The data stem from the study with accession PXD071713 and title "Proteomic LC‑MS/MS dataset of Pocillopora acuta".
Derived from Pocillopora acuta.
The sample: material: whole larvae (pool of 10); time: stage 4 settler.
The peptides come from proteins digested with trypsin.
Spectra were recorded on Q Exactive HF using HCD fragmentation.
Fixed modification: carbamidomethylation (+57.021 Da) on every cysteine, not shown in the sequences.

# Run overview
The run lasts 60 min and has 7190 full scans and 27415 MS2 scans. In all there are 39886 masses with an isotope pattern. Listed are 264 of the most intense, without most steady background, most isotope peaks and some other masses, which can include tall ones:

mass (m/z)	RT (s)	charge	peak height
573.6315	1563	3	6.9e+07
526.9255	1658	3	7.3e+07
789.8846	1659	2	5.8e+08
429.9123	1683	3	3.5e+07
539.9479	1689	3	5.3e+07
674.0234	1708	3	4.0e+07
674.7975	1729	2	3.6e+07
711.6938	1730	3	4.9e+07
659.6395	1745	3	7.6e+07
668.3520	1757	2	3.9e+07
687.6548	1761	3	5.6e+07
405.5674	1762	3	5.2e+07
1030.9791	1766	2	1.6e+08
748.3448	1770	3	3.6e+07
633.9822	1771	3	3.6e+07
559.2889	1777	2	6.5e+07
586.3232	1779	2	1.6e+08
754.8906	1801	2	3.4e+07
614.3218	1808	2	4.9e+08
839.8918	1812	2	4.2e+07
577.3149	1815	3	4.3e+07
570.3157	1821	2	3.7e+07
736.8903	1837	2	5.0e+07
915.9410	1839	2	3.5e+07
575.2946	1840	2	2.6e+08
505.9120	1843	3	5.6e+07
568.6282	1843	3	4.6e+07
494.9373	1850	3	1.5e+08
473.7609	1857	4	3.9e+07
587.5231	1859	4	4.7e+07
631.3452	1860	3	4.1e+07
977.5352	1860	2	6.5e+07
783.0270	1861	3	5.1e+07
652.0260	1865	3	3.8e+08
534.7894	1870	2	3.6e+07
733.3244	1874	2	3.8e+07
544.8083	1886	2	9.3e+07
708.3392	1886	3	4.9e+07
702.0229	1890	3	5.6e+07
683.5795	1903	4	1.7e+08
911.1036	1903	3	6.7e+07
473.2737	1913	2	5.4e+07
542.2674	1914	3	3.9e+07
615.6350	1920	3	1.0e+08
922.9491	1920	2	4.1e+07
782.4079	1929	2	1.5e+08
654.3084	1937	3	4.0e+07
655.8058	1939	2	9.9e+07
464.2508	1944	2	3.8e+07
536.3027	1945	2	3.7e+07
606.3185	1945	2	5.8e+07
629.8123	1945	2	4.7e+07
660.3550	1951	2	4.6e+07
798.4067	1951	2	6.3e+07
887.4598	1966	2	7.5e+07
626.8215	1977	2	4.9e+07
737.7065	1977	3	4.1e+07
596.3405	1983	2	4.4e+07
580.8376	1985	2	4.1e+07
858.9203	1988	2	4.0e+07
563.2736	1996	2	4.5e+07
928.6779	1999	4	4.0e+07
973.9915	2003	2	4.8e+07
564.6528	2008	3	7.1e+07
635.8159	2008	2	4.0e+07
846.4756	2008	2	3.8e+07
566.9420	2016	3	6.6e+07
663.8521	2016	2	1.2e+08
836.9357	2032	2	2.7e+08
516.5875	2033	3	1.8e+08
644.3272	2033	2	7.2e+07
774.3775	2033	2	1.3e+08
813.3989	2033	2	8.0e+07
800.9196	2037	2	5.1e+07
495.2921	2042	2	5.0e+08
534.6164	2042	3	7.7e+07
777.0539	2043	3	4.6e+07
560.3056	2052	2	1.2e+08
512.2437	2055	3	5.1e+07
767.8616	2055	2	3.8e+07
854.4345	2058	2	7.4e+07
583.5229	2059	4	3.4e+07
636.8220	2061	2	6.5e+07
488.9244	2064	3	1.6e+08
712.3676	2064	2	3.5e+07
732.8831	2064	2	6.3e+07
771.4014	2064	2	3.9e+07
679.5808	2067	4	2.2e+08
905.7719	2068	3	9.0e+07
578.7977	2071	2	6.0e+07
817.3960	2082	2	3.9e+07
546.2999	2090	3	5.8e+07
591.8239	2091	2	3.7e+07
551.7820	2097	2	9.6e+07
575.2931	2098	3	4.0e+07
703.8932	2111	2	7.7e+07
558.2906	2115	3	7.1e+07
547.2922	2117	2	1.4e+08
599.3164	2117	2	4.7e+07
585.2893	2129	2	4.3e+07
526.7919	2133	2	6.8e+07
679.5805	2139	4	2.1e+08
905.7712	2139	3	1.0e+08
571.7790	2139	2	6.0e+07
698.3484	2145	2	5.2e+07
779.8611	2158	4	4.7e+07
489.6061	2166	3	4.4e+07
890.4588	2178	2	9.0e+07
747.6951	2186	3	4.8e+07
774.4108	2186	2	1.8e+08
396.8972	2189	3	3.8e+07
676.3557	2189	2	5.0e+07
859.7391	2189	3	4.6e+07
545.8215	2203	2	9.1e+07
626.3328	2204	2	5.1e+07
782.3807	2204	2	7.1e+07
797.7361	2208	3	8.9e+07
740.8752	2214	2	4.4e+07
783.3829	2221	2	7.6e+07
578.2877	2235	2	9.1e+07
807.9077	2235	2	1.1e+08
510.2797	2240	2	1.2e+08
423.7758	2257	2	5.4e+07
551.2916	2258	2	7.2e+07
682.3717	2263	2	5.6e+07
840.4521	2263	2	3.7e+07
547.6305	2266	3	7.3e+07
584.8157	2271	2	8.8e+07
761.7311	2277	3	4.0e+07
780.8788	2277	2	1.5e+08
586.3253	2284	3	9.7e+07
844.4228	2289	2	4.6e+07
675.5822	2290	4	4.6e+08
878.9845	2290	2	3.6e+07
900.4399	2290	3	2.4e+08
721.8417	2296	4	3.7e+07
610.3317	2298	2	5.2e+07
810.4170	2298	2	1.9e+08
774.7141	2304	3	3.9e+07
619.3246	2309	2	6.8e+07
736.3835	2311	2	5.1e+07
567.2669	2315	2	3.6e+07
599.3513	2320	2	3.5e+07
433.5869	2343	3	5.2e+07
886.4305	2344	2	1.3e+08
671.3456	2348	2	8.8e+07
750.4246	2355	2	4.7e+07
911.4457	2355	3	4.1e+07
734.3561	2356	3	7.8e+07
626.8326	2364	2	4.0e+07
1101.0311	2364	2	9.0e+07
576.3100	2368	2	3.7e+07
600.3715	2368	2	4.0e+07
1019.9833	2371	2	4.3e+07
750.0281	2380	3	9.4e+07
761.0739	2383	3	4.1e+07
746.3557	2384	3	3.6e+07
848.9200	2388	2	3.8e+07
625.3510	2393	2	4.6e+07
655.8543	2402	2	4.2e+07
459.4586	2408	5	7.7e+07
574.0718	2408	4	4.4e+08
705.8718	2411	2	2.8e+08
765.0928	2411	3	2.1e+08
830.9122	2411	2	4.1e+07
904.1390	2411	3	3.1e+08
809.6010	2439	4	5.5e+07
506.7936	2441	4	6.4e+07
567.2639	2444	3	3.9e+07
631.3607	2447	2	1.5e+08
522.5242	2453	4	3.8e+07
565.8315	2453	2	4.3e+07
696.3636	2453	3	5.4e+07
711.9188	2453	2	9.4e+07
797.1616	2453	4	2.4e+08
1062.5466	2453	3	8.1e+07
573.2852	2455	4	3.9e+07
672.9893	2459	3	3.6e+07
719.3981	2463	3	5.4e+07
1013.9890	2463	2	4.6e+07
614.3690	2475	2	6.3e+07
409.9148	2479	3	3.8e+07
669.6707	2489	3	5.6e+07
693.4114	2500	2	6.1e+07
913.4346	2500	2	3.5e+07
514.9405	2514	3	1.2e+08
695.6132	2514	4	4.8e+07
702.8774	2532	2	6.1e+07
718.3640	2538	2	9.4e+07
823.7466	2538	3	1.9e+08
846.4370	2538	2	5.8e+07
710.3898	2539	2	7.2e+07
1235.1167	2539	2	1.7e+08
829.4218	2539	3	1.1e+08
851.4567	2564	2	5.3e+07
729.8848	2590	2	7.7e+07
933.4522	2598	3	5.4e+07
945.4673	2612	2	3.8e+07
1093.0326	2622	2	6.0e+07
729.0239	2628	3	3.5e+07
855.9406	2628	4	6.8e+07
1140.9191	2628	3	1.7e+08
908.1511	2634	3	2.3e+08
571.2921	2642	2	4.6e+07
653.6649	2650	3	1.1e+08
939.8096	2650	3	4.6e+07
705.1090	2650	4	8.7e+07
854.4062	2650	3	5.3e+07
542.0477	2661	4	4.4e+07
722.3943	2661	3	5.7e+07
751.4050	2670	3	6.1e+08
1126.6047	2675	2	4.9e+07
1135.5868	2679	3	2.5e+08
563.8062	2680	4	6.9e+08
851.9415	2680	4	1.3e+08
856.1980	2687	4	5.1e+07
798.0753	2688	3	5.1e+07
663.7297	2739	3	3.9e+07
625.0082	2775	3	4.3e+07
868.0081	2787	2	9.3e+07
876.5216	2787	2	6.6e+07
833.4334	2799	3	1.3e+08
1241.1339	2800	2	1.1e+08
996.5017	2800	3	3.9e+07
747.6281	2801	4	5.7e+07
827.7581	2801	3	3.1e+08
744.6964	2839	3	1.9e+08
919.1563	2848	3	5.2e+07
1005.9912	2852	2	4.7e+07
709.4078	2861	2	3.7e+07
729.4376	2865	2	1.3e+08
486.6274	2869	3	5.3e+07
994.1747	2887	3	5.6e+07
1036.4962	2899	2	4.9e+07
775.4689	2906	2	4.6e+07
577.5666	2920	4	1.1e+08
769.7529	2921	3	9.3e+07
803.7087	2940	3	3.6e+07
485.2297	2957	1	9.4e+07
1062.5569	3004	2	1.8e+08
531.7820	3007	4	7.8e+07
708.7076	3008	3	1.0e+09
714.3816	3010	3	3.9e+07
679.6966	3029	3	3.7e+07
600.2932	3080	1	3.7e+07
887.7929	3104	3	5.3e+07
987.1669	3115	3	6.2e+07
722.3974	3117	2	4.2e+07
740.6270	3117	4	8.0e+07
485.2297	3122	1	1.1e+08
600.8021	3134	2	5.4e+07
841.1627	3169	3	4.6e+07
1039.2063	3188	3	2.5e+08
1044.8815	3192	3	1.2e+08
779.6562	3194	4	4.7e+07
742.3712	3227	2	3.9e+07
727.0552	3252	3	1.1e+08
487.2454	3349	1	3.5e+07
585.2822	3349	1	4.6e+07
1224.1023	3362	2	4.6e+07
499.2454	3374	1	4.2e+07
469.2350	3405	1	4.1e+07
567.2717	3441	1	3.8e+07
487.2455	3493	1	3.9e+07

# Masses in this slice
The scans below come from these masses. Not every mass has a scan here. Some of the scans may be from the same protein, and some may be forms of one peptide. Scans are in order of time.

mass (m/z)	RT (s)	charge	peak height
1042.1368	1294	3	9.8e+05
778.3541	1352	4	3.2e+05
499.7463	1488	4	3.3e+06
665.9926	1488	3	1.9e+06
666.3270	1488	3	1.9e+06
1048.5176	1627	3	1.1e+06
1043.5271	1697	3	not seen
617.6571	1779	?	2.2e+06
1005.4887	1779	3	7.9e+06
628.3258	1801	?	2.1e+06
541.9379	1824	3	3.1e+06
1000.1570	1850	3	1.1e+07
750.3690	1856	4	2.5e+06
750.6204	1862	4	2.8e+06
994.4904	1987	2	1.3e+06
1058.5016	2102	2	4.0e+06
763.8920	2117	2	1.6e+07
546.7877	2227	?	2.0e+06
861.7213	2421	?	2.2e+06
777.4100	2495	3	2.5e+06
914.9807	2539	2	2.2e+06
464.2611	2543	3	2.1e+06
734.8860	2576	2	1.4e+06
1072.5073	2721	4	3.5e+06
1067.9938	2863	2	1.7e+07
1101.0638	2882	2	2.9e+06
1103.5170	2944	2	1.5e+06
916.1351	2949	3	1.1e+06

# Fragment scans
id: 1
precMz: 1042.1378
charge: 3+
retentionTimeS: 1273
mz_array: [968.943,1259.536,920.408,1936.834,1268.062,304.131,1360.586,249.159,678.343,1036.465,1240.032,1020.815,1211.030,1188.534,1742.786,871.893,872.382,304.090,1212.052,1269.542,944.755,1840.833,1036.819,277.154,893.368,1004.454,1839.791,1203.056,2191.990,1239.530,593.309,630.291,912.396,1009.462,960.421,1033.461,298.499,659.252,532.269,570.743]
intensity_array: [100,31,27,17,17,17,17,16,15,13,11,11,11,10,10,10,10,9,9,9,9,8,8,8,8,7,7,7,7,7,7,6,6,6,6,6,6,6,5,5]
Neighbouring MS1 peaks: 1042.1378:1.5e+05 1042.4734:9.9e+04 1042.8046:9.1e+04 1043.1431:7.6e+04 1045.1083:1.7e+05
Putative peptide: LYQGQGGP(+15.99)GGEGAPPPEEKPEEEQDRDEL (unlikely, 35%)
Assigned peaks: y4 at 532.269, y8 at 1033.461, y10 at 1259.536, y14 at 1742.786, y14 2+ at 871.893, y15 at 1839.791, y15 2+ at 920.408, y16 2+ at 968.943, y17 2+ at 1004.454, y22 2+ at 1211.030, y23 2+ at 1239.530, y24 2+ at 1268.062, y26 2+ at 1360.586, b2 at 277.154, b13 at 1188.534, y16-NH3 2+ at 960.421, b6-NH3 at 630.291, a2 at 249.159, precursor-NH3 3+ at 1036.465, internal PPPEEK at 678.343, y23 2+ 13C at 1240.032

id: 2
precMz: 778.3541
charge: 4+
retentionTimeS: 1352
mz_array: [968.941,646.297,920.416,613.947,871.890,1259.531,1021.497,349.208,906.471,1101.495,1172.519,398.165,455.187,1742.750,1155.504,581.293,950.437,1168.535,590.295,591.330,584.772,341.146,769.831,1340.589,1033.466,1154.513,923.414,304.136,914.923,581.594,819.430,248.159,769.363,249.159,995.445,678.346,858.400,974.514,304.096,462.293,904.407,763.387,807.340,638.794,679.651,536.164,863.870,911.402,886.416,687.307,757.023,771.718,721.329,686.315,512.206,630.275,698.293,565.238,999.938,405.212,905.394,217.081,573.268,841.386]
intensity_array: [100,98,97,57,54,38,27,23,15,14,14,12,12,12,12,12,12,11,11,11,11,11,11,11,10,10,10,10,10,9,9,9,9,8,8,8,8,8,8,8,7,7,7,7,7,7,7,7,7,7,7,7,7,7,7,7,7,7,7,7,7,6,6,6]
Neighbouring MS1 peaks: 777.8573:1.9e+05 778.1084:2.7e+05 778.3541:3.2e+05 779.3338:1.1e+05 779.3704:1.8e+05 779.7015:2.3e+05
Putative peptide: LYQGQGGPGGEGAPPPEEKPEEEQDRDEL selected as M+2 (probable, 90%)
Assigned peaks: y7 at 904.407, y10 at 1259.531, y10 2+ at 630.275, y14 at 1742.750, y14 2+ at 871.890, y14 3+ at 581.594, y15 2+ at 920.416, y15 3+ at 613.947, y16 2+ at 968.941, y16 3+ at 646.297, y21 2+ at 1154.513, b3 at 405.212, b5 at 590.295, b9 at 858.400, b12 at 1101.495, b13 at 1172.519, y15-H2O 2+ at 911.402, y17-H2O 2+ at 995.445, b5-NH3 at 573.268, b7-NH3 at 687.307, b9-NH3 at 841.386, b13-NH3 at 1155.504, a2 at 249.159, internal PGGE at 341.146, internal PGGEG at 398.165, internal PPEEK at 581.293, internal PPPEEK at 678.346

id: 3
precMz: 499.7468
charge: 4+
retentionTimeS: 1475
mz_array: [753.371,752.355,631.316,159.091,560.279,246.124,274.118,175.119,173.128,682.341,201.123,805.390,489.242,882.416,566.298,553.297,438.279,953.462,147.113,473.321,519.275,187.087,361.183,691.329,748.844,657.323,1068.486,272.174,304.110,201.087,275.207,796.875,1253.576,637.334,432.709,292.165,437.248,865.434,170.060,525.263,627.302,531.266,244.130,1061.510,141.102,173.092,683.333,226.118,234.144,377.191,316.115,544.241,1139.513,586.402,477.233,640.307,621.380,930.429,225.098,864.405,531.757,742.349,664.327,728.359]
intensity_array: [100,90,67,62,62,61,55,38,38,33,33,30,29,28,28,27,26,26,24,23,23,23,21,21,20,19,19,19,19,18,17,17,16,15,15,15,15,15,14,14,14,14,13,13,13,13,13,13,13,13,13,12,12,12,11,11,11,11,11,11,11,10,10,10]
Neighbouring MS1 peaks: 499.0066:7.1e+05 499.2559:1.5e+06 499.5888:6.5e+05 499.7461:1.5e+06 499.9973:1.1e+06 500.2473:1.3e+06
Putative peptide: ISWLDKNADAEAEDYKK (confident, 99%)
Assigned peaks: y1 at 147.113, y2 at 275.207, y3 at 438.279, y4 at 553.297, y5 at 682.341, y6 at 753.371, y6 2+ at 377.191, y7 at 882.416, y8 at 953.462, y8 2+ at 477.233, y9 at 1068.486, y10 at 1139.513, y11 at 1253.576, y12 2+ at 691.329, y13 2+ at 748.844, y14 2+ at 805.390, b2 at 201.123, y5-H2O at 664.327, y7-H2O at 864.405, y7-H2O 2+ at 432.709, y14-NH3 2+ at 796.875, a2 at 173.128, internal DAE at 316.115, imm W at 159.091

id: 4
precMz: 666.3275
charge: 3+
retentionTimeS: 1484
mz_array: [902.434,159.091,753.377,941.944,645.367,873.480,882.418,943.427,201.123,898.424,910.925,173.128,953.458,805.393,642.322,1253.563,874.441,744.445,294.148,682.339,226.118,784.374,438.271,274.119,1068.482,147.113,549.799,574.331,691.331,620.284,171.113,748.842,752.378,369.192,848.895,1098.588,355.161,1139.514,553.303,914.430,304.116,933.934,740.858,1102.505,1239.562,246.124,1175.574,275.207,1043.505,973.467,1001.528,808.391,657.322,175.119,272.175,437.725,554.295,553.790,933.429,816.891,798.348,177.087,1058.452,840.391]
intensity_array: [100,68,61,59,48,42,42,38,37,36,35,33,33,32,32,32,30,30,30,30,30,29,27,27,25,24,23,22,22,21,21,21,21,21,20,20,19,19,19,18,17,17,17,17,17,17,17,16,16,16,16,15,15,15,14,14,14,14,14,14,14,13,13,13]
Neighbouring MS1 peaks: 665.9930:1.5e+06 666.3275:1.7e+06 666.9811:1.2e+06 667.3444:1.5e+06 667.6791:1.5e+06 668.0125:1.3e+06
Putative peptide: ISWLDKNADAEAEDYKK selected as M+1 (confident, 99%)
Assigned peaks: y1 at 147.113, y2 at 275.207, y3 at 438.271, y4 at 553.303, y5 at 682.339, y6 at 753.377, y7 at 882.418, y8 at 953.458, y9 at 1068.482, y10 at 1139.514, y11 at 1253.563, y12 2+ at 691.331, y13 2+ at 748.842, y14 2+ at 805.393, y15 2+ at 898.424, y16 2+ at 941.944, b2 at 201.123, b9 at 1043.505, y16-NH3 2+ at 933.429, b3-H2O at 369.192, a2 at 173.128, internal SW-CO at 246.124, internal SW at 274.119, imm W at 159.091, y16-NH3 2+ 13C at 933.934

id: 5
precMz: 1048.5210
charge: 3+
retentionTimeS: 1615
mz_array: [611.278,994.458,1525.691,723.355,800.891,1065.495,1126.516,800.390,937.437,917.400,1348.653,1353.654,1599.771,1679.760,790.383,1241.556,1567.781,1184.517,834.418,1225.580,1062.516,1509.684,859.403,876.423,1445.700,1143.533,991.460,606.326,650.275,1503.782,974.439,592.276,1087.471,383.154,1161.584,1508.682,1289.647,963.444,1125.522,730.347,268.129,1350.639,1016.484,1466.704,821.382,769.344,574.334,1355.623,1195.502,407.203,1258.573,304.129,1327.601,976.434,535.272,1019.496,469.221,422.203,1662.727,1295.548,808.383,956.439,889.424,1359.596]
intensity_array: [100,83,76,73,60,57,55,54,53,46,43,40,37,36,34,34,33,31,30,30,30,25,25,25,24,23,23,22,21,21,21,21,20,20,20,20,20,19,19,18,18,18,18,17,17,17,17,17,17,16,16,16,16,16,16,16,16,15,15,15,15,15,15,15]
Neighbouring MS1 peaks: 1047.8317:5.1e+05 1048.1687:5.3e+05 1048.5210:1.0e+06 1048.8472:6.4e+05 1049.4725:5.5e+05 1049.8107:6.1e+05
Putative peptide: KAQVFSTAADNQNTVTIQVYEGERPM(+15.99)TK selected as M+1 (probable, 85%)
Assigned peaks: y7 at 834.418, y8 at 963.444, y9 at 1126.516, y10 at 1225.580, y11 at 1353.654, y12 at 1466.704, y13 at 1567.781, y18 2+ at 1062.516, b5 at 574.334, b10 at 1019.496, y10-CH4SO at 1161.584, y11-CH4SO at 1289.647, y13-CH4SO at 1503.782, b14-NH3 2+ at 730.347

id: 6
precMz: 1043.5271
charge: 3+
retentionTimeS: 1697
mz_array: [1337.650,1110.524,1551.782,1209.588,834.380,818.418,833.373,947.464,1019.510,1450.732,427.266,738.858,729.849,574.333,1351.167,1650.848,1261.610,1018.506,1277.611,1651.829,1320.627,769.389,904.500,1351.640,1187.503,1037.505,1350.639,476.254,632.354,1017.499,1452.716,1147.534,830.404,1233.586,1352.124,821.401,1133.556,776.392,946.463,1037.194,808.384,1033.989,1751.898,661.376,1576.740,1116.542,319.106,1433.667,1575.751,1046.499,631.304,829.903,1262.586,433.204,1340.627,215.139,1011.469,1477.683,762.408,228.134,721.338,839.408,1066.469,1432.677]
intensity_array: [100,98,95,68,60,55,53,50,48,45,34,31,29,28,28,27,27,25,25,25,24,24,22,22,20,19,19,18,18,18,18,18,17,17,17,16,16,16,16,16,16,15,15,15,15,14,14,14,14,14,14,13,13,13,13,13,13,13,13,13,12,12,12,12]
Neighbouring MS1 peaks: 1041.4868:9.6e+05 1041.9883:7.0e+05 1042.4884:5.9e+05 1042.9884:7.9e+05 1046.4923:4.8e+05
Putative peptide: KAQVFSTAADNQNTVTIQVYEGERPMTK selected as M+2 (probable, 95%)
Assigned peaks: y4 at 476.254, y5 at 632.354, y7 at 818.418, y8 at 947.464, y9 at 1110.524, y10 at 1209.588, y11 at 1337.650, y12 at 1450.732, y13 at 1551.782, y13 2+ at 776.392, y14 at 1650.848, y15 at 1751.898, y22 2+ at 1233.586, y24 2+ at 1350.639, b4 at 427.266, b5 at 574.333, b7 at 762.408, b10 at 1019.510, b11 at 1133.556, b12 at 1261.610, b12 2+ at 631.304, b14 2+ at 738.858, y11-NH3 at 1320.627, b11-NH3 at 1116.542, b14-H2O 2+ at 729.849, b16-H2O 2+ at 829.903, b16-NH3 2+ at 830.404, internal TI at 215.139, internal QV at 228.134

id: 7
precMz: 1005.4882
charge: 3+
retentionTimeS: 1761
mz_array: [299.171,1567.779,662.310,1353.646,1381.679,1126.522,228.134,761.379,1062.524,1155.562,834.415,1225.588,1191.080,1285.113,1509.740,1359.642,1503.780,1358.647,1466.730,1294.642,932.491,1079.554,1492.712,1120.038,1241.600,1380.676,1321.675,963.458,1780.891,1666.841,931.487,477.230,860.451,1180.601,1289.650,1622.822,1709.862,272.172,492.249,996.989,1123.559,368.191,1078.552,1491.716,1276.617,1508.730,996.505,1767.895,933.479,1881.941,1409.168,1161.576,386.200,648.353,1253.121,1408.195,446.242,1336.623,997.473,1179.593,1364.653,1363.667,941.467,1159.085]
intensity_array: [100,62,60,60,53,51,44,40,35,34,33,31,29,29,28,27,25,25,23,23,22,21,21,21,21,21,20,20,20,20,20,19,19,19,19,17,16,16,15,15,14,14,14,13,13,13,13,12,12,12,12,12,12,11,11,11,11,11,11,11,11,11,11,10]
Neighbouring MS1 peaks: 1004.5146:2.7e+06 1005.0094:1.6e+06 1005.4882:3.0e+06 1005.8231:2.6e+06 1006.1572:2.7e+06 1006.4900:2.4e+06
Putative peptide: AQVFSTAADNQNTVTIQVYEGERPM(+15.99)TK (confident, 99%)
Assigned peaks: y4 at 492.249, y5 at 648.353, y7 at 834.415, y8 at 963.458, y9 at 1126.522, y10 at 1225.588, y11 at 1353.646, y12 at 1466.730, y13 at 1567.779, y14 at 1666.841, y15 at 1767.895, y16 at 1881.941, y16 2+ at 941.467, y18 2+ at 1062.524, y19 2+ at 1120.038, y20 2+ at 1155.562, y21 2+ at 1191.080, y22 2+ at 1241.600, y23 2+ at 1285.113, y24 2+ at 1358.647, y25 2+ at 1408.195, b3 at 299.171, b4 at 446.242, y11-CH4SO at 1289.650, y11-NH3 at 1336.623, y13-CH4SO at 1503.780, y17-H2O 2+ at 996.505, y17-NH3 2+ at 996.989, y20-CH4SO 2+ at 1123.559, y23-CH4SO 2+ at 1253.121
Likely interfering peptide: VQASLQSNTFAVVGQSENK/2 at m/z 1004.01, with b2 at 228.134, y4 at 477.230, y6 at 662.310, y7 at 761.379, y8 at 860.451, y9 at 931.487, y10 at 1078.552, y13 at 1380.676, y14 at 1508.730

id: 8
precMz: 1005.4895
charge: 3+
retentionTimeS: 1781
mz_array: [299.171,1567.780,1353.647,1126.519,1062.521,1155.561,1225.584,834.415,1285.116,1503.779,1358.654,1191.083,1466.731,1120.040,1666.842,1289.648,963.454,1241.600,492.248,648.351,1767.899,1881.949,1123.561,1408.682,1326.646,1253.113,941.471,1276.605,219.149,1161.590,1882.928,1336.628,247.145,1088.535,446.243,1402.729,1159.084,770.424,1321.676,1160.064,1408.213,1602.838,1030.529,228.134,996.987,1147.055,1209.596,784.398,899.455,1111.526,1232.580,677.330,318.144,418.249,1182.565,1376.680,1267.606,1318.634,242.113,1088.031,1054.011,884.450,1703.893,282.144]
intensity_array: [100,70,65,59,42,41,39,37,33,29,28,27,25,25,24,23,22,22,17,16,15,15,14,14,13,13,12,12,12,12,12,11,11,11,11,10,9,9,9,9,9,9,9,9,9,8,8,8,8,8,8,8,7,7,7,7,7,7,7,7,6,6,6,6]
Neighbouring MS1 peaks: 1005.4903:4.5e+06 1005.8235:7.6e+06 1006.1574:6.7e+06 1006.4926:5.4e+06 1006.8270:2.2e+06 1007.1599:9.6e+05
Same precursor as scan 7 and at about the same time. Shared peaks include scan 7's y16 2+, y18 2+, y19 2+, y20 2+, y21 2+, y22 2+, y23 2+ and y24 2+.
Putative peptide: AQVFSTAADNQNTVTIQVYEGERPM(+15.99)TK (confident, 99%)
Assigned peaks: y4 at 492.248, y5 at 648.351, y7 at 834.415, y8 at 963.454, y9 at 1126.519, y10 at 1225.584, y11 at 1353.647, y11 2+ at 677.330, y12 at 1466.731, y13 at 1567.780, y13 2+ at 784.398, y14 at 1666.842, y15 at 1767.899, y15 2+ at 884.450, y16 at 1881.949, y16 2+ at 941.471, y18 2+ at 1062.521, y19 2+ at 1120.040, y20 2+ at 1155.561, y21 2+ at 1191.083, y22 2+ at 1241.600, y23 2+ at 1285.116, y24 2+ at 1358.654, b3 at 299.171, b4 at 446.243, y8-CH4SO at 899.455, y10-CH4SO at 1161.590, y11-CH4SO at 1289.648, y11-NH3 at 1336.628, y12-CH4SO at 1402.729, y13-CH4SO at 1503.779, y15-CH4SO at 1703.893, y17-NH3 2+ at 996.987, y18-CH4SO 2+ at 1030.529, y18-NH3 2+ at 1054.011, y19-NH3 2+ at 1111.526, y20-CH4SO 2+ at 1123.561, y20-NH3 2+ at 1147.055, y21-CH4SO 2+ at 1159.084, y21-NH3 2+ at 1182.565, y22-CH4SO 2+ at 1209.596, y22-H2O 2+ at 1232.580, y23-NH3 2+ at 1276.605, y24-CH4SO 2+ at 1326.646, b3-NH3 at 282.144, b23-H2O 2+ at 1253.113, a4 at 418.249, internal VF-CO at 219.149, internal QV at 228.134, internal VF at 247.145

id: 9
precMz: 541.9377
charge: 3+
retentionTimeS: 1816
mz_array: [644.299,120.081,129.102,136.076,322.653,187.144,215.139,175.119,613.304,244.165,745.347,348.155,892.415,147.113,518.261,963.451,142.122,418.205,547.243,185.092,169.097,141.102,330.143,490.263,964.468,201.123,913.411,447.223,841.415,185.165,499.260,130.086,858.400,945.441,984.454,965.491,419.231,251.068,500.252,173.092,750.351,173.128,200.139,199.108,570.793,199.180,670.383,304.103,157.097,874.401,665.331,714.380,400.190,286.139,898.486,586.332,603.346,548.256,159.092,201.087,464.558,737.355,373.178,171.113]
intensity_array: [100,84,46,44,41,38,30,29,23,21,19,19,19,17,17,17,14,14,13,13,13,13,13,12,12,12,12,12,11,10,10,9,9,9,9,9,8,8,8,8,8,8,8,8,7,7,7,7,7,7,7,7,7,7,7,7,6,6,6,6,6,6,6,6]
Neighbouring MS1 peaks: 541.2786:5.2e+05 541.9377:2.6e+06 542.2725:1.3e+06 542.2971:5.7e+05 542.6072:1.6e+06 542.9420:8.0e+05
Putative peptide: ITPSYVAFTPENER (confident, 99%)
Assigned peaks: y1 at 175.119, y3 at 418.205, y4 at 547.243, y5 at 644.299, y5 2+ at 322.653, y6 at 745.347, y6 2+ at 373.178, y7 at 892.415, y8 at 963.451, b2 at 215.139, y3-H2O at 400.190, y7-H2O at 874.401, y8-H2O at 945.441, b7-H2O at 714.380, a2 at 187.144, internal PS-CO at 157.097, internal VA at 171.113, internal PS at 185.092, internal TP at 199.108, internal TPS at 286.139, internal PSY-H2O at 330.143, internal PSY at 348.155, internal VAFT at 419.231, internal PSYV at 447.223, internal PSYVA at 518.261, internal PSYVAF at 665.331, imm F at 120.081, imm Y at 136.076

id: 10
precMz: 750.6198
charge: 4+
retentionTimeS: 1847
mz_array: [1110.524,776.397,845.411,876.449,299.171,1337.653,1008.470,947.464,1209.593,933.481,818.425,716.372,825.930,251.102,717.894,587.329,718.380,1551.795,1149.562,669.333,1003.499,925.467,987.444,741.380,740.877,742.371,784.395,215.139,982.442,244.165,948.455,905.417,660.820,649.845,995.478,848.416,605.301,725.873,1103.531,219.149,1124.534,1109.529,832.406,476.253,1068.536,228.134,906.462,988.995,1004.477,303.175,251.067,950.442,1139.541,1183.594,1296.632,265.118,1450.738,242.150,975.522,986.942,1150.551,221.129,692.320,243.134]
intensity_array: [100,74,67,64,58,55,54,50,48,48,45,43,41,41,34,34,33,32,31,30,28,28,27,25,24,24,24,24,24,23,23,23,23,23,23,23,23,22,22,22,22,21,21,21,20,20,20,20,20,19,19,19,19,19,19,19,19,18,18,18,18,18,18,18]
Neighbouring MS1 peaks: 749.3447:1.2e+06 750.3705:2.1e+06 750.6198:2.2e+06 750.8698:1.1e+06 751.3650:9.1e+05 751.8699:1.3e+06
Putative peptide: AQVFSTAADNQNTVTIQVYEGERPMTK selected as M+1 (probable, 90%)
Assigned peaks: y4 at 476.253, y7 at 818.425, y8 at 947.464, y9 at 1110.524, y10 at 1209.593, y10 2+ at 605.301, y11 at 1337.653, y11 2+ at 669.333, y12 at 1450.738, y12 2+ at 725.873, y13 at 1551.795, y14 2+ at 825.930, y15 2+ at 876.449, y16 2+ at 933.481, b3 at 299.171, b8 at 776.397, y11-NH3 2+ at 660.820, y17-NH3 2+ at 988.995, y19-NH3 2+ at 1103.531, b10-H2O at 987.444, internal TI at 215.139, internal QV at 228.134, internal IQ at 242.150

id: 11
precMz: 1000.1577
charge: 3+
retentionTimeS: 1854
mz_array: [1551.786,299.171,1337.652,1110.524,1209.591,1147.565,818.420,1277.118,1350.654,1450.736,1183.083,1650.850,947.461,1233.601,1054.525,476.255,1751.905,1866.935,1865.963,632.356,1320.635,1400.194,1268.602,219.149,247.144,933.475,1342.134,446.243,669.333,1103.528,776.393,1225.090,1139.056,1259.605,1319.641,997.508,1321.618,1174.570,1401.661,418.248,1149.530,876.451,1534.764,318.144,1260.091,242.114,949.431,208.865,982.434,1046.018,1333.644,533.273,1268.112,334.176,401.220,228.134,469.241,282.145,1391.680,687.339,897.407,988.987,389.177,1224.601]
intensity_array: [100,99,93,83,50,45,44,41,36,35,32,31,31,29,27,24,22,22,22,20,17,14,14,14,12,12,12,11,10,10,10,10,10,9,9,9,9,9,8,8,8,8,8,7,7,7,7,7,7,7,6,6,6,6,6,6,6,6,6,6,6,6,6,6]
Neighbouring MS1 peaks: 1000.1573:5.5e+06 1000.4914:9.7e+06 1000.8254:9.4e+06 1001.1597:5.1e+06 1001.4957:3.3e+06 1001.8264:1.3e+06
Against scan 7, the neutral mass is about 15.99 Da lighter. Shared peaks include that scan's b3 and b4. Shifted by that mass: scan 7's y4 to 476.255, y5 to 632.356, y7 to 818.420, y8 to 947.461, y9 to 1110.524.
Putative peptide: AQVFSTAADNQNTVTIQVYEGERPMTK (confident, 99%)
Assigned peaks: y4 at 476.255, y5 at 632.356, y7 at 818.420, y8 at 947.461, y9 at 1110.524, y10 at 1209.591, y11 at 1337.652, y11 2+ at 669.333, y12 at 1450.736, y13 at 1551.786, y14 at 1650.850, y15 at 1751.905, y15 2+ at 876.451, y16 at 1865.963, y16 2+ at 933.475, y17 2+ at 997.508, y18 2+ at 1054.525, y20 2+ at 1147.565, y21 2+ at 1183.083, y22 2+ at 1233.601, y23 2+ at 1277.118, y24 2+ at 1350.654, y25 2+ at 1400.194, b3 at 299.171, b4 at 446.243, b5 at 533.273, b8 at 776.393, y11-H2O at 1319.641, y11-NH3 at 1320.635, y13-NH3 at 1534.764, y17-NH3 2+ at 988.987, y18-NH3 2+ at 1046.018, y19-NH3 2+ at 1103.528, y20-NH3 2+ at 1139.056, y21-NH3 2+ at 1174.570, y22-H2O 2+ at 1224.601, y22-NH3 2+ at 1225.090, y23-H2O 2+ at 1268.112, y23-NH3 2+ at 1268.602, y24-NH3 2+ at 1342.134, y25-NH3 2+ at 1391.680, b3-NH3 at 282.145, b7-H2O at 687.339, a4 at 418.248, internal VF-CO at 219.149, internal QV at 228.134, internal VF at 247.144, internal VFS at 334.176

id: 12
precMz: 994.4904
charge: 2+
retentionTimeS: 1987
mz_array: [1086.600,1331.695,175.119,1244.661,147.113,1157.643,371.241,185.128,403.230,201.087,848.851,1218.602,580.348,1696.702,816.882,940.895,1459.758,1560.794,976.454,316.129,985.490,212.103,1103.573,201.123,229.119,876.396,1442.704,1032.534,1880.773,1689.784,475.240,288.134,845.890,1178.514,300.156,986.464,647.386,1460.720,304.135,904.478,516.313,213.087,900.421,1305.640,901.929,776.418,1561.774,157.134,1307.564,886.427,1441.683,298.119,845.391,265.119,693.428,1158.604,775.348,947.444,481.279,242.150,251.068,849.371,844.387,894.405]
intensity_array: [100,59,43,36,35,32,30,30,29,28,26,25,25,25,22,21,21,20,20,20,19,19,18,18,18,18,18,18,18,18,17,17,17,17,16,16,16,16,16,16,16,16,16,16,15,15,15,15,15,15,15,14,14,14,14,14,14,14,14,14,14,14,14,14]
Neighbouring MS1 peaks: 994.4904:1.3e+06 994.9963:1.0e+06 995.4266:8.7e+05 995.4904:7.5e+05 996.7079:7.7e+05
Putative peptide: ALQNTEVSDGSPLCLEVR (probable, 90%)
Assigned peaks: y1 at 175.119, y3 at 403.230, y4 at 516.313, y13 at 1460.720, y14 at 1561.774, b2 at 185.128, y13-H2O at 1442.704, a2 at 157.134, precursor-H2O 2+ at 985.490

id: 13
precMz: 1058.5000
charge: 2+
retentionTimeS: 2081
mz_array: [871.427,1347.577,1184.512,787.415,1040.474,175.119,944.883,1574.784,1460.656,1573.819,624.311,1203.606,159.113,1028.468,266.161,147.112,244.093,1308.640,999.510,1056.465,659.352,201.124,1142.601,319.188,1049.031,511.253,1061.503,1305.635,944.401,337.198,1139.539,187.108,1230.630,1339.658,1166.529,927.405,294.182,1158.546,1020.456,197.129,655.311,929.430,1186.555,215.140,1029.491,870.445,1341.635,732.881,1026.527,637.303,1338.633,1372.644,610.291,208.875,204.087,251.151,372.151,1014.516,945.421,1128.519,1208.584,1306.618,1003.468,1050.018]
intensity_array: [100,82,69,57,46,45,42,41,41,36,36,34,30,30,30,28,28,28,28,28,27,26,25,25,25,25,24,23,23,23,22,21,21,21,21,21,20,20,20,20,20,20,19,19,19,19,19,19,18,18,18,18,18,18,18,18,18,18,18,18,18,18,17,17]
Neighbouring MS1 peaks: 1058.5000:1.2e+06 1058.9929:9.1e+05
Putative peptide: GSYAYLIYGATSEDQGTYR selected as M+1 (likely, 75%)
Assigned peaks: y1 at 175.119, y5 at 624.311, y9 at 1056.465, y11 at 1184.512, y12 at 1347.577, y13 at 1460.656, y18 2+ at 1029.491, b6 at 655.311, y11-H2O at 1166.529, y18-H2O 2+ at 1020.456, b6-H2O at 637.303, internal YAYL at 511.253

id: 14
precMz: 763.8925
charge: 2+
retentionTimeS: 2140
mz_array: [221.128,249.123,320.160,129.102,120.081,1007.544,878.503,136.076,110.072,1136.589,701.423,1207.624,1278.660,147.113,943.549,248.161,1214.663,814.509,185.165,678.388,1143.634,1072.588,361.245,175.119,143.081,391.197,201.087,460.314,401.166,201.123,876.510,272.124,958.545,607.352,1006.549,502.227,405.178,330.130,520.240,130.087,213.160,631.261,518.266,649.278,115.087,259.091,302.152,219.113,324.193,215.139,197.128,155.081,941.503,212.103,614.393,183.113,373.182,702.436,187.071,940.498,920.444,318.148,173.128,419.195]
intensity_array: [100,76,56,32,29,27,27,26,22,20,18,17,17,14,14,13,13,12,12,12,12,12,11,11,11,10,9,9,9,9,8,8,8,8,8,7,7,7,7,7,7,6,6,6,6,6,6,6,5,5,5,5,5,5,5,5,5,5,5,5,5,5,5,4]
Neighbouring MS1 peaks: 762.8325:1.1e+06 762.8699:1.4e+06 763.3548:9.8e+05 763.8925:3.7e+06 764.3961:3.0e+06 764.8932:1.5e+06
Putative peptide: TFAAEEISAM(+15.99)VLTK (confident, 99%)
Assigned peaks: y1 at 147.113, y2 at 248.161, y3 at 361.245, y4 at 460.314, y5 at 607.352, y6 at 678.388, y8 at 878.503, y9 at 1007.544, y10 at 1136.589, y11 at 1207.624, y12 at 1278.660, b2 at 249.123, b3 at 320.160, b4 at 391.197, b5 at 520.240, b6 at 649.278, b9 at 920.444, y1-H2O at 129.102, y1-NH3 at 130.087, y7-CH4SO at 701.423, y8-CH4SO at 814.509, y9-CH4SO at 943.549, y10-CH4SO at 1072.588, y11-CH4SO at 1143.634, y12-CH4SO at 1214.663, b3-H2O at 302.152, b5-H2O at 502.227, a2 at 221.128, internal AA-CO at 115.087, internal AA at 143.081, internal IS-CO at 173.128, internal IS-H2O at 183.113, internal VL-CO at 185.165, internal LT-H2O at 197.128, internal AE at 201.087, internal IS at 201.123, internal VL at 213.160, internal LT at 215.139, internal FA at 219.113, internal EE at 259.091, internal AAE at 272.124, internal AM(+15.99)V at 318.148, internal AEE at 330.130, internal AAEE at 401.166, internal SAM(+15.99)V at 405.178, internal FAAE at 419.195, imm F at 120.081

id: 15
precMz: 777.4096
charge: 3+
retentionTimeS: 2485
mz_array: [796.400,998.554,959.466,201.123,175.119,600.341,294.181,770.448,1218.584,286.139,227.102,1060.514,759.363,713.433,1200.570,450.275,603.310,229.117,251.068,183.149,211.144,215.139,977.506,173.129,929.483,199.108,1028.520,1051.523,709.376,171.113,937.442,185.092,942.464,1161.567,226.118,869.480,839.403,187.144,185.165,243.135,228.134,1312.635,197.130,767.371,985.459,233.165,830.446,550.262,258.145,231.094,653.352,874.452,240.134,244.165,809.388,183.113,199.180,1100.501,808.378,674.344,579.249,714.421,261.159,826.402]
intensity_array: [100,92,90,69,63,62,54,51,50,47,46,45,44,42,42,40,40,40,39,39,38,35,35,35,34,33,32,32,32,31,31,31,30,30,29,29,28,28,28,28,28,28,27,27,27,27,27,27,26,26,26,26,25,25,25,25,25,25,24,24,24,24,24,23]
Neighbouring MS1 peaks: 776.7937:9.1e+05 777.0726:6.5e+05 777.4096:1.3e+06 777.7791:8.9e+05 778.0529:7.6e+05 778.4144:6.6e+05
Putative peptide: KDVGTVIGIDLGTTYSCVGVFK selected as M+1 (confident, 99%)
Assigned peaks: y2 at 294.181, y3 2+ at 197.130, y4 at 450.275, y6 at 709.376, y7 at 796.400, y8 at 959.466, y9 at 1060.514, y10 at 1161.567, y11 at 1218.584, b6 at 600.341, b7 at 713.433, b8 at 770.448, b10 at 998.554, y11-H2O at 1200.570, b2-H2O at 226.118, b2-NH3 at 227.102, internal VGT-H2O at 240.134, internal VGT at 258.145, internal GID at 286.139

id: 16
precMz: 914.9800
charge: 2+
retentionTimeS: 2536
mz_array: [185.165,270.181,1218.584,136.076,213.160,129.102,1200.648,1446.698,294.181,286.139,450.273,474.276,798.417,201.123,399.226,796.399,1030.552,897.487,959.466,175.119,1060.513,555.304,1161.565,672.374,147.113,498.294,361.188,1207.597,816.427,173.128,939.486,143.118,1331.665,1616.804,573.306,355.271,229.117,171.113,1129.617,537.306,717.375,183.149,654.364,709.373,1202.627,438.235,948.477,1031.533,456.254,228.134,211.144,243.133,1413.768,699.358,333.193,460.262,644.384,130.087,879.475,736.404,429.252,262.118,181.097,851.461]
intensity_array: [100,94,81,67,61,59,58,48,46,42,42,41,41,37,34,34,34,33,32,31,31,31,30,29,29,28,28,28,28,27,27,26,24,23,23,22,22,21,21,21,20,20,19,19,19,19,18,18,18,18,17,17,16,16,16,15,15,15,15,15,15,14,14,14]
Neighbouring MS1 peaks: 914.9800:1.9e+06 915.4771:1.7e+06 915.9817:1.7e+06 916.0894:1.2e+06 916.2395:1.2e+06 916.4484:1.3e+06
Putative peptide: VIGIDLGTTYSCVGVFK (confident, 99%)
Assigned peaks: y1 at 147.113, y2 at 294.181, y4 at 450.273, y6 at 709.373, y7 at 796.399, y8 at 959.466, y9 at 1060.513, y10 at 1161.565, y11 at 1218.584, y12 at 1331.665, y13 at 1446.698, y15 at 1616.804, b2 at 213.160, b3 at 270.181, b5 at 498.294, y1-H2O at 129.102, y1-NH3 at 130.087, a2 at 185.165, internal IG-CO at 143.118, internal IG at 171.113, internal ID-CO at 201.123, internal ID at 229.117, internal GID at 286.139, internal IGID at 399.226, imm Y at 136.076

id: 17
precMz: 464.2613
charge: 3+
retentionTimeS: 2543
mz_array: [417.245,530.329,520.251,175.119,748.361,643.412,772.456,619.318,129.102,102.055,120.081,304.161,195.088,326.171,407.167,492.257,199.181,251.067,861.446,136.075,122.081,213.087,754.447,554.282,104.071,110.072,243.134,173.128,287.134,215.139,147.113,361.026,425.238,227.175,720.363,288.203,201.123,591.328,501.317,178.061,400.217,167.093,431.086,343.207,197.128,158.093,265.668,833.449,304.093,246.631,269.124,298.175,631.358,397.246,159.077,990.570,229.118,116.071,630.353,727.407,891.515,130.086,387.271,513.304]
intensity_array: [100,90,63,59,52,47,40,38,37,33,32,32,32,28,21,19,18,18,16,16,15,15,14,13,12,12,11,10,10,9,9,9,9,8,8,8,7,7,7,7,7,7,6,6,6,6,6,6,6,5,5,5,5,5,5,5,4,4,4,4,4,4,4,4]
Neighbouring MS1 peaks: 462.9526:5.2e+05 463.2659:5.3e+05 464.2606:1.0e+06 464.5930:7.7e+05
Putative peptide: GHPDIVELLLER (confident, 99%)
Assigned peaks: y1 at 175.119, y2 at 304.161, y3 at 417.245, y4 at 530.329, y4 2+ at 265.668, y5 at 643.412, y6 at 772.456, b2 at 195.088, b4 at 407.167, b5 at 520.251, b6 at 619.318, b7 at 748.361, b8 at 861.446, y1-NH3 at 158.093, y2-NH3 at 287.134, y3-NH3 at 400.217, y4-NH3 at 513.304, y6-H2O at 754.447, a2 at 167.093, a5 at 492.257, a6 at 591.328, a7 at 720.363, a8 at 833.449, internal LL-CO at 199.181, internal DI-CO at 201.123, internal PD at 213.087, internal EL-CO at 215.139, internal LL at 227.175, internal DI at 229.118, internal EL at 243.134, internal PDI at 326.171, internal PDIV at 425.238, internal PDIVE at 554.282, imm E at 102.055, imm H at 110.072

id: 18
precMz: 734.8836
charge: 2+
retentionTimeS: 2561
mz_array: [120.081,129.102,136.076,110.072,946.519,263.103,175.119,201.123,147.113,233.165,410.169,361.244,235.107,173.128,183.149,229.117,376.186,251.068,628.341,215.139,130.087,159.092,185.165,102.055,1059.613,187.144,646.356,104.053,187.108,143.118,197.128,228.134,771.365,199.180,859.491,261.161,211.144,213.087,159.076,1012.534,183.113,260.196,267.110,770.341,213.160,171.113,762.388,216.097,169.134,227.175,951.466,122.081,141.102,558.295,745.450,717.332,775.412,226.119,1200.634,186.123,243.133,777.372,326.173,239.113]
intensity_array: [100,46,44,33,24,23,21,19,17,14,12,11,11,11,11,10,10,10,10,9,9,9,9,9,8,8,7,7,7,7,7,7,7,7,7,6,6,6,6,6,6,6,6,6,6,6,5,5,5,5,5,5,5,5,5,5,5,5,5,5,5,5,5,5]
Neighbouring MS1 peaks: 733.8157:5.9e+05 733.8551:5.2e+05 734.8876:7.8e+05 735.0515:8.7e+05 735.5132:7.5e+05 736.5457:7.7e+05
Putative peptide: FDFLSNGDLVTLK (probable, 90%)
Assigned peaks: y1 at 147.113, y2 at 260.196, y3 at 361.244, y7 at 745.450, y8 at 859.491, y9 at 946.519, y10 at 1059.613, b2 at 263.103, b3 at 410.169, y1-H2O at 129.102, y1-NH3 at 130.087, a2 at 235.107, internal DFL at 376.186, imm F at 120.081

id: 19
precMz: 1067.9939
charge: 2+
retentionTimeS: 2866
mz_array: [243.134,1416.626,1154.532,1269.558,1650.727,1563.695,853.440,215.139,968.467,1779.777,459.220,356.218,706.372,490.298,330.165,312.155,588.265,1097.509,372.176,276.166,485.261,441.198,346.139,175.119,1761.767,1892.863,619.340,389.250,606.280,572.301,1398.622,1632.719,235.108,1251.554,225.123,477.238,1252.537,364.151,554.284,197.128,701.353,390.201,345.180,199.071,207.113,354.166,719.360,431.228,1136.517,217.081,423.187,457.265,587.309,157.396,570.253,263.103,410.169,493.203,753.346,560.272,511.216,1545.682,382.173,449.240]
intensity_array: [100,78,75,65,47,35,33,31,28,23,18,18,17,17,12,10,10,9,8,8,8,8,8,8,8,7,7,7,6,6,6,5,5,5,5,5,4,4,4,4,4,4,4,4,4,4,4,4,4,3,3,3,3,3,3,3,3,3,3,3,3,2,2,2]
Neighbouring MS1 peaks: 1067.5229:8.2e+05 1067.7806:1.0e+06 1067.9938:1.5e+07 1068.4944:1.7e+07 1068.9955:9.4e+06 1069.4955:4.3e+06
Putative peptide: IEIESFFDGEDFSETLTR (confident, 99%)
Assigned peaks: y1 at 175.119, y2 at 276.166, y3 at 389.250, y4 at 490.298, y5 at 619.340, y6 at 706.372, y7 at 853.440, y8 at 968.467, y9 at 1097.509, y10 at 1154.532, y11 at 1269.558, y12 at 1416.626, y13 at 1563.695, y14 at 1650.727, y15 at 1779.777, y16 at 1892.863, b2 at 243.134, b3 at 356.218, b4 at 485.261, b6 at 719.360, y10-H2O at 1136.517, y11-H2O at 1251.554, y11-NH3 at 1252.537, y12-H2O at 1398.622, y13-H2O at 1545.682, y14-H2O at 1632.719, y15-H2O at 1761.767, b2-H2O at 225.123, b5-H2O at 554.284, b6-H2O at 701.353, a2 at 215.139, a4 at 457.265, internal ES-H2O at 199.071, internal SF-CO at 207.113, internal ES at 217.081, internal SF at 235.108, internal FD at 263.103, internal IES-H2O at 312.155, internal IES at 330.165, internal ESF-H2O at 346.139, internal EIE-H2O at 354.166, internal ESF at 364.151, internal EIE at 372.176, internal SFF at 382.173, internal FFD at 410.169, internal ESFF at 511.216

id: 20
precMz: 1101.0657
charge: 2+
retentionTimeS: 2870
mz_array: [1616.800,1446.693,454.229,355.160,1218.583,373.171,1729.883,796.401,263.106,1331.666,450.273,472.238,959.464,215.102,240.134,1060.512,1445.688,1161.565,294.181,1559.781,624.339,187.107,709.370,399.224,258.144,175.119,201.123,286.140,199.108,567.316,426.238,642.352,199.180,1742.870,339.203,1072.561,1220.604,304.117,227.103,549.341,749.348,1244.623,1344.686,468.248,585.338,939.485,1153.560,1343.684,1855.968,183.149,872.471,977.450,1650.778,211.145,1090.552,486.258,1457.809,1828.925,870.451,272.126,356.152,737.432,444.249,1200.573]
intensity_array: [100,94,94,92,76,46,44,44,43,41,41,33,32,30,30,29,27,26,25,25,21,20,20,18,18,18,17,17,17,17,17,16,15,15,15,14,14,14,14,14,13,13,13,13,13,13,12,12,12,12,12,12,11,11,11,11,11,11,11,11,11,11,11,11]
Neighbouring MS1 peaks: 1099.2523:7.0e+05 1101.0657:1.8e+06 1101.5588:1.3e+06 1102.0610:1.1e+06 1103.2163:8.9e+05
Compared with scan 16, the neutral mass is about 372.17 Da heavier. Shared peaks include scan 16's y7, y8, y9, y10, y11, y12, y13 and y15. Shifted by that mass: that scan's b3 to 642.352 (b7 here), b5 to 870.451 (b9 here).
Putative peptide: DVGTVIGIDLGTTYSCVGVFK (confident, 99%)
Assigned peaks: y2 at 294.181, y4 at 450.273, y5 at 549.341, y6 at 709.370, y7 at 796.401, y8 at 959.464, y9 at 1060.512, y10 at 1161.565, y11 at 1218.583, y12 at 1331.666, y13 at 1446.693, y14 at 1559.781, y15 at 1616.800, y16 at 1729.883, b2 at 215.102, b3 at 272.126, b4 at 373.171, b5 at 472.238, b7 at 642.352, b9 at 870.451, y11-H2O at 1200.573, b4-H2O at 355.160, b5-H2O at 454.229, b6-H2O at 567.316, b7-H2O at 624.339, a2 at 187.107, internal TV at 201.123, internal VGT-H2O at 240.134, internal VGT at 258.144, internal GID at 286.140, internal IGID at 399.224

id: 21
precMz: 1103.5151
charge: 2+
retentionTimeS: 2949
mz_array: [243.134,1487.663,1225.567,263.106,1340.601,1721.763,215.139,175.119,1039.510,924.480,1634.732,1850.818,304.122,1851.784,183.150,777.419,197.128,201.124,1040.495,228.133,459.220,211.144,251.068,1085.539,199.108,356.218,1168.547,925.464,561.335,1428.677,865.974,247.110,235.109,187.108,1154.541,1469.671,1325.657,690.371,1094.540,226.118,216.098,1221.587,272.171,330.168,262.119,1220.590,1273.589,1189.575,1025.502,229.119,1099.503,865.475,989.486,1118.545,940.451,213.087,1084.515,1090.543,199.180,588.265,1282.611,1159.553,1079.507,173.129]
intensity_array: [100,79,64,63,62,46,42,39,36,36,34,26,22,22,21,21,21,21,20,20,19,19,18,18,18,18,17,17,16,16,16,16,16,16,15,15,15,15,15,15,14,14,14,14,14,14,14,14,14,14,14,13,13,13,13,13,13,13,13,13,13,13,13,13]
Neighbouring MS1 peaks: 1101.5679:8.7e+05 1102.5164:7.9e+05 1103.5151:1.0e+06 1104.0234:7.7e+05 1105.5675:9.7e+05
Against scan 19, the neutral mass is about 71.04 Da heavier. Recurring here: scan 19's b2 and b3. Moved by the same mass: that scan's y4 to 561.335 (y5 here), y5 to 690.371 (y6 here), y7 to 924.480 (y8 here), y8 to 1039.510 (y9 here), y9 to 1168.547 (y10 here).
Putative peptide: IEIESFFDGEDFSETLTRA (confident, 99%)
Assigned peaks: y5 at 561.335, y6 at 690.371, y8 at 924.480, y9 at 1039.510, y10 at 1168.547, y11 at 1225.567, y12 at 1340.601, y13 at 1487.663, y14 at 1634.732, y15 at 1721.763, y16 at 1850.818, b2 at 243.134, b3 at 356.218, a2 at 215.139, internal SF at 235.109, internal IES at 330.168

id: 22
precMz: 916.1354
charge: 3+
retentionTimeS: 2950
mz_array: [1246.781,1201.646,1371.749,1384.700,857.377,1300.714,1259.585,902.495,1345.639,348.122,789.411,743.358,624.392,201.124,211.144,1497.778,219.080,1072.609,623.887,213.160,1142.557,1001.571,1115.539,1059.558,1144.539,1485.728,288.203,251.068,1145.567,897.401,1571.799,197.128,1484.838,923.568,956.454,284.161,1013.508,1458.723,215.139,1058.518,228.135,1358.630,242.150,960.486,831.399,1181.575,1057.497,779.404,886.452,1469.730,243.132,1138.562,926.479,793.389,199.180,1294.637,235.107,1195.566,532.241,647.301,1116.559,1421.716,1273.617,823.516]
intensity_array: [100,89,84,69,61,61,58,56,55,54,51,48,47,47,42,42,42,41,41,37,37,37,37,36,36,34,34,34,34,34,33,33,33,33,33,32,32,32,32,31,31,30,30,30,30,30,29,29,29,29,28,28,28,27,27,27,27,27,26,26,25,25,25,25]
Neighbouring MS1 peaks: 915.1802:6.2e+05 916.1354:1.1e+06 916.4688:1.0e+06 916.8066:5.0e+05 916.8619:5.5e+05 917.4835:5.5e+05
Putative peptide: VLQEEDLFSILITEGKFEDAGTYK selected as M+1 (probable, 90%)
Assigned peaks: y9 at 1058.518, y10 at 1115.539, y12 at 1345.639, y13 at 1458.723, y14 at 1571.799, y16 2+ at 886.452, y20 2+ at 1138.562, b2 at 213.160, b8-H2O at 956.454

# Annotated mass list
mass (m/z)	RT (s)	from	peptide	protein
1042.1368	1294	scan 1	LYQGQGGP(+15.99)GGEGAPPPEEKPEEEQDRDEL (only a guess)	Endoplasmic reticulum chaperone BIP (Q5FB18), if the peptide is right
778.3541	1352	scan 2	LYQGQGGPGGEGAPPPEEKPEEEQDRDEL selected as M+2	Endoplasmic reticulum chaperone BIP (Q5FB18)
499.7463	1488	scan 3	ISWLDKNADAEAEDYKK	Endoplasmic reticulum chaperone BIP (Q5FB18)
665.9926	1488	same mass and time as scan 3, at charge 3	ISWLDKNADAEAEDYKK	Endoplasmic reticulum chaperone BIP (Q5FB18)
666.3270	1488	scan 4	ISWLDKNADAEAEDYKK selected as M+1	Endoplasmic reticulum chaperone BIP (Q5FB18)
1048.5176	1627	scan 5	KAQVFSTAADNQNTVTIQVYEGERPM(+15.99)TK selected as M+1	Endoplasmic reticulum chaperone BIP (Q5FB18)
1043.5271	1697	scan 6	KAQVFSTAADNQNTVTIQVYEGERPMTK selected as M+2	Endoplasmic reticulum chaperone BIP (Q5FB18)
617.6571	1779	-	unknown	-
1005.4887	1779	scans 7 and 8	AQVFSTAADNQNTVTIQVYEGERPM(+15.99)TK	Endoplasmic reticulum chaperone BIP (Q5FB18)
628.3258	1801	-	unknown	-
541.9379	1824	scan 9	ITPSYVAFTPENER	Endoplasmic reticulum chaperone BIP (Q5FB18)
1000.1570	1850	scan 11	AQVFSTAADNQNTVTIQVYEGERPMTK	Endoplasmic reticulum chaperone BIP (Q5FB18)
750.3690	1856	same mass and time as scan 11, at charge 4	AQVFSTAADNQNTVTIQVYEGERPMTK	Endoplasmic reticulum chaperone BIP (Q5FB18)
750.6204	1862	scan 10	AQVFSTAADNQNTVTIQVYEGERPMTK selected as M+1	Endoplasmic reticulum chaperone BIP (Q5FB18)
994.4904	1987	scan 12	ALQNTEVSDGSPLCLEVR	non-specific serine/threonine protein kinase (A0A3M6TDJ1)
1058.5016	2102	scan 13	GSYAYLIYGATSEDQGTYR selected as M+1 (uncertain)	non-specific serine/threonine protein kinase (A0A3M6TDJ1), if the peptide is right
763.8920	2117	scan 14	TFAAEEISAM(+15.99)VLTK	Endoplasmic reticulum chaperone BIP (Q5FB18)
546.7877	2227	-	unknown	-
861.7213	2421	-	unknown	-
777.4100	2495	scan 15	KDVGTVIGIDLGTTYSCVGVFK selected as M+1	Endoplasmic reticulum chaperone BIP (Q5FB18)
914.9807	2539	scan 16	VIGIDLGTTYSCVGVFK	Endoplasmic reticulum chaperone BIP (Q5FB18)
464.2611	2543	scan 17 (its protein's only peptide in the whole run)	GHPDIVELLLER	Osteoclast-stimulating factor 1 (A0A3M6TV13) (rests on one peptide)
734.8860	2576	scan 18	FDFLSNGDLVTLK	non-specific serine/threonine protein kinase (A0A3M6TDJ1)
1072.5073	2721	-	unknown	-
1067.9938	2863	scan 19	IEIESFFDGEDFSETLTR	Endoplasmic reticulum chaperone BIP (Q5FB18)
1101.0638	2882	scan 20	DVGTVIGIDLGTTYSCVGVFK	Endoplasmic reticulum chaperone BIP (Q5FB18)
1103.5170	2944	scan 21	IEIESFFDGEDFSETLTRA	Endoplasmic reticulum chaperone BIP (Q5FB18)
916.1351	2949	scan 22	VLQEEDLFSILITEGKFEDAGTYK selected as M+1	non-specific serine/threonine protein kinase (A0A3M6TDJ1)

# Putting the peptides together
- Scans 2, 3, 4, 5, 6, 7, 8, 9, 10, 11, 14, 15, 16, 19, 20 and 21: 11 peptides of Endoplasmic reticulum chaperone BIP (Q5FB18, Pocillopora damicornis). These scans cover residues 33-54, 69-82, 146-159, 314-332, 454-481, 609-625 and 641-669 of its 669 residues. Scan 1 may belong here too.
- Scans 12, 18 and 22: 3 peptides of non-specific serine/threonine protein kinase (pdam_00005990, A0A3M6TDJ1, Pocillopora damicornis). These scans cover residues 2935-2952, 10405-10428 and 11119-11131 of its 11695 residues. Scan 13 may belong here too.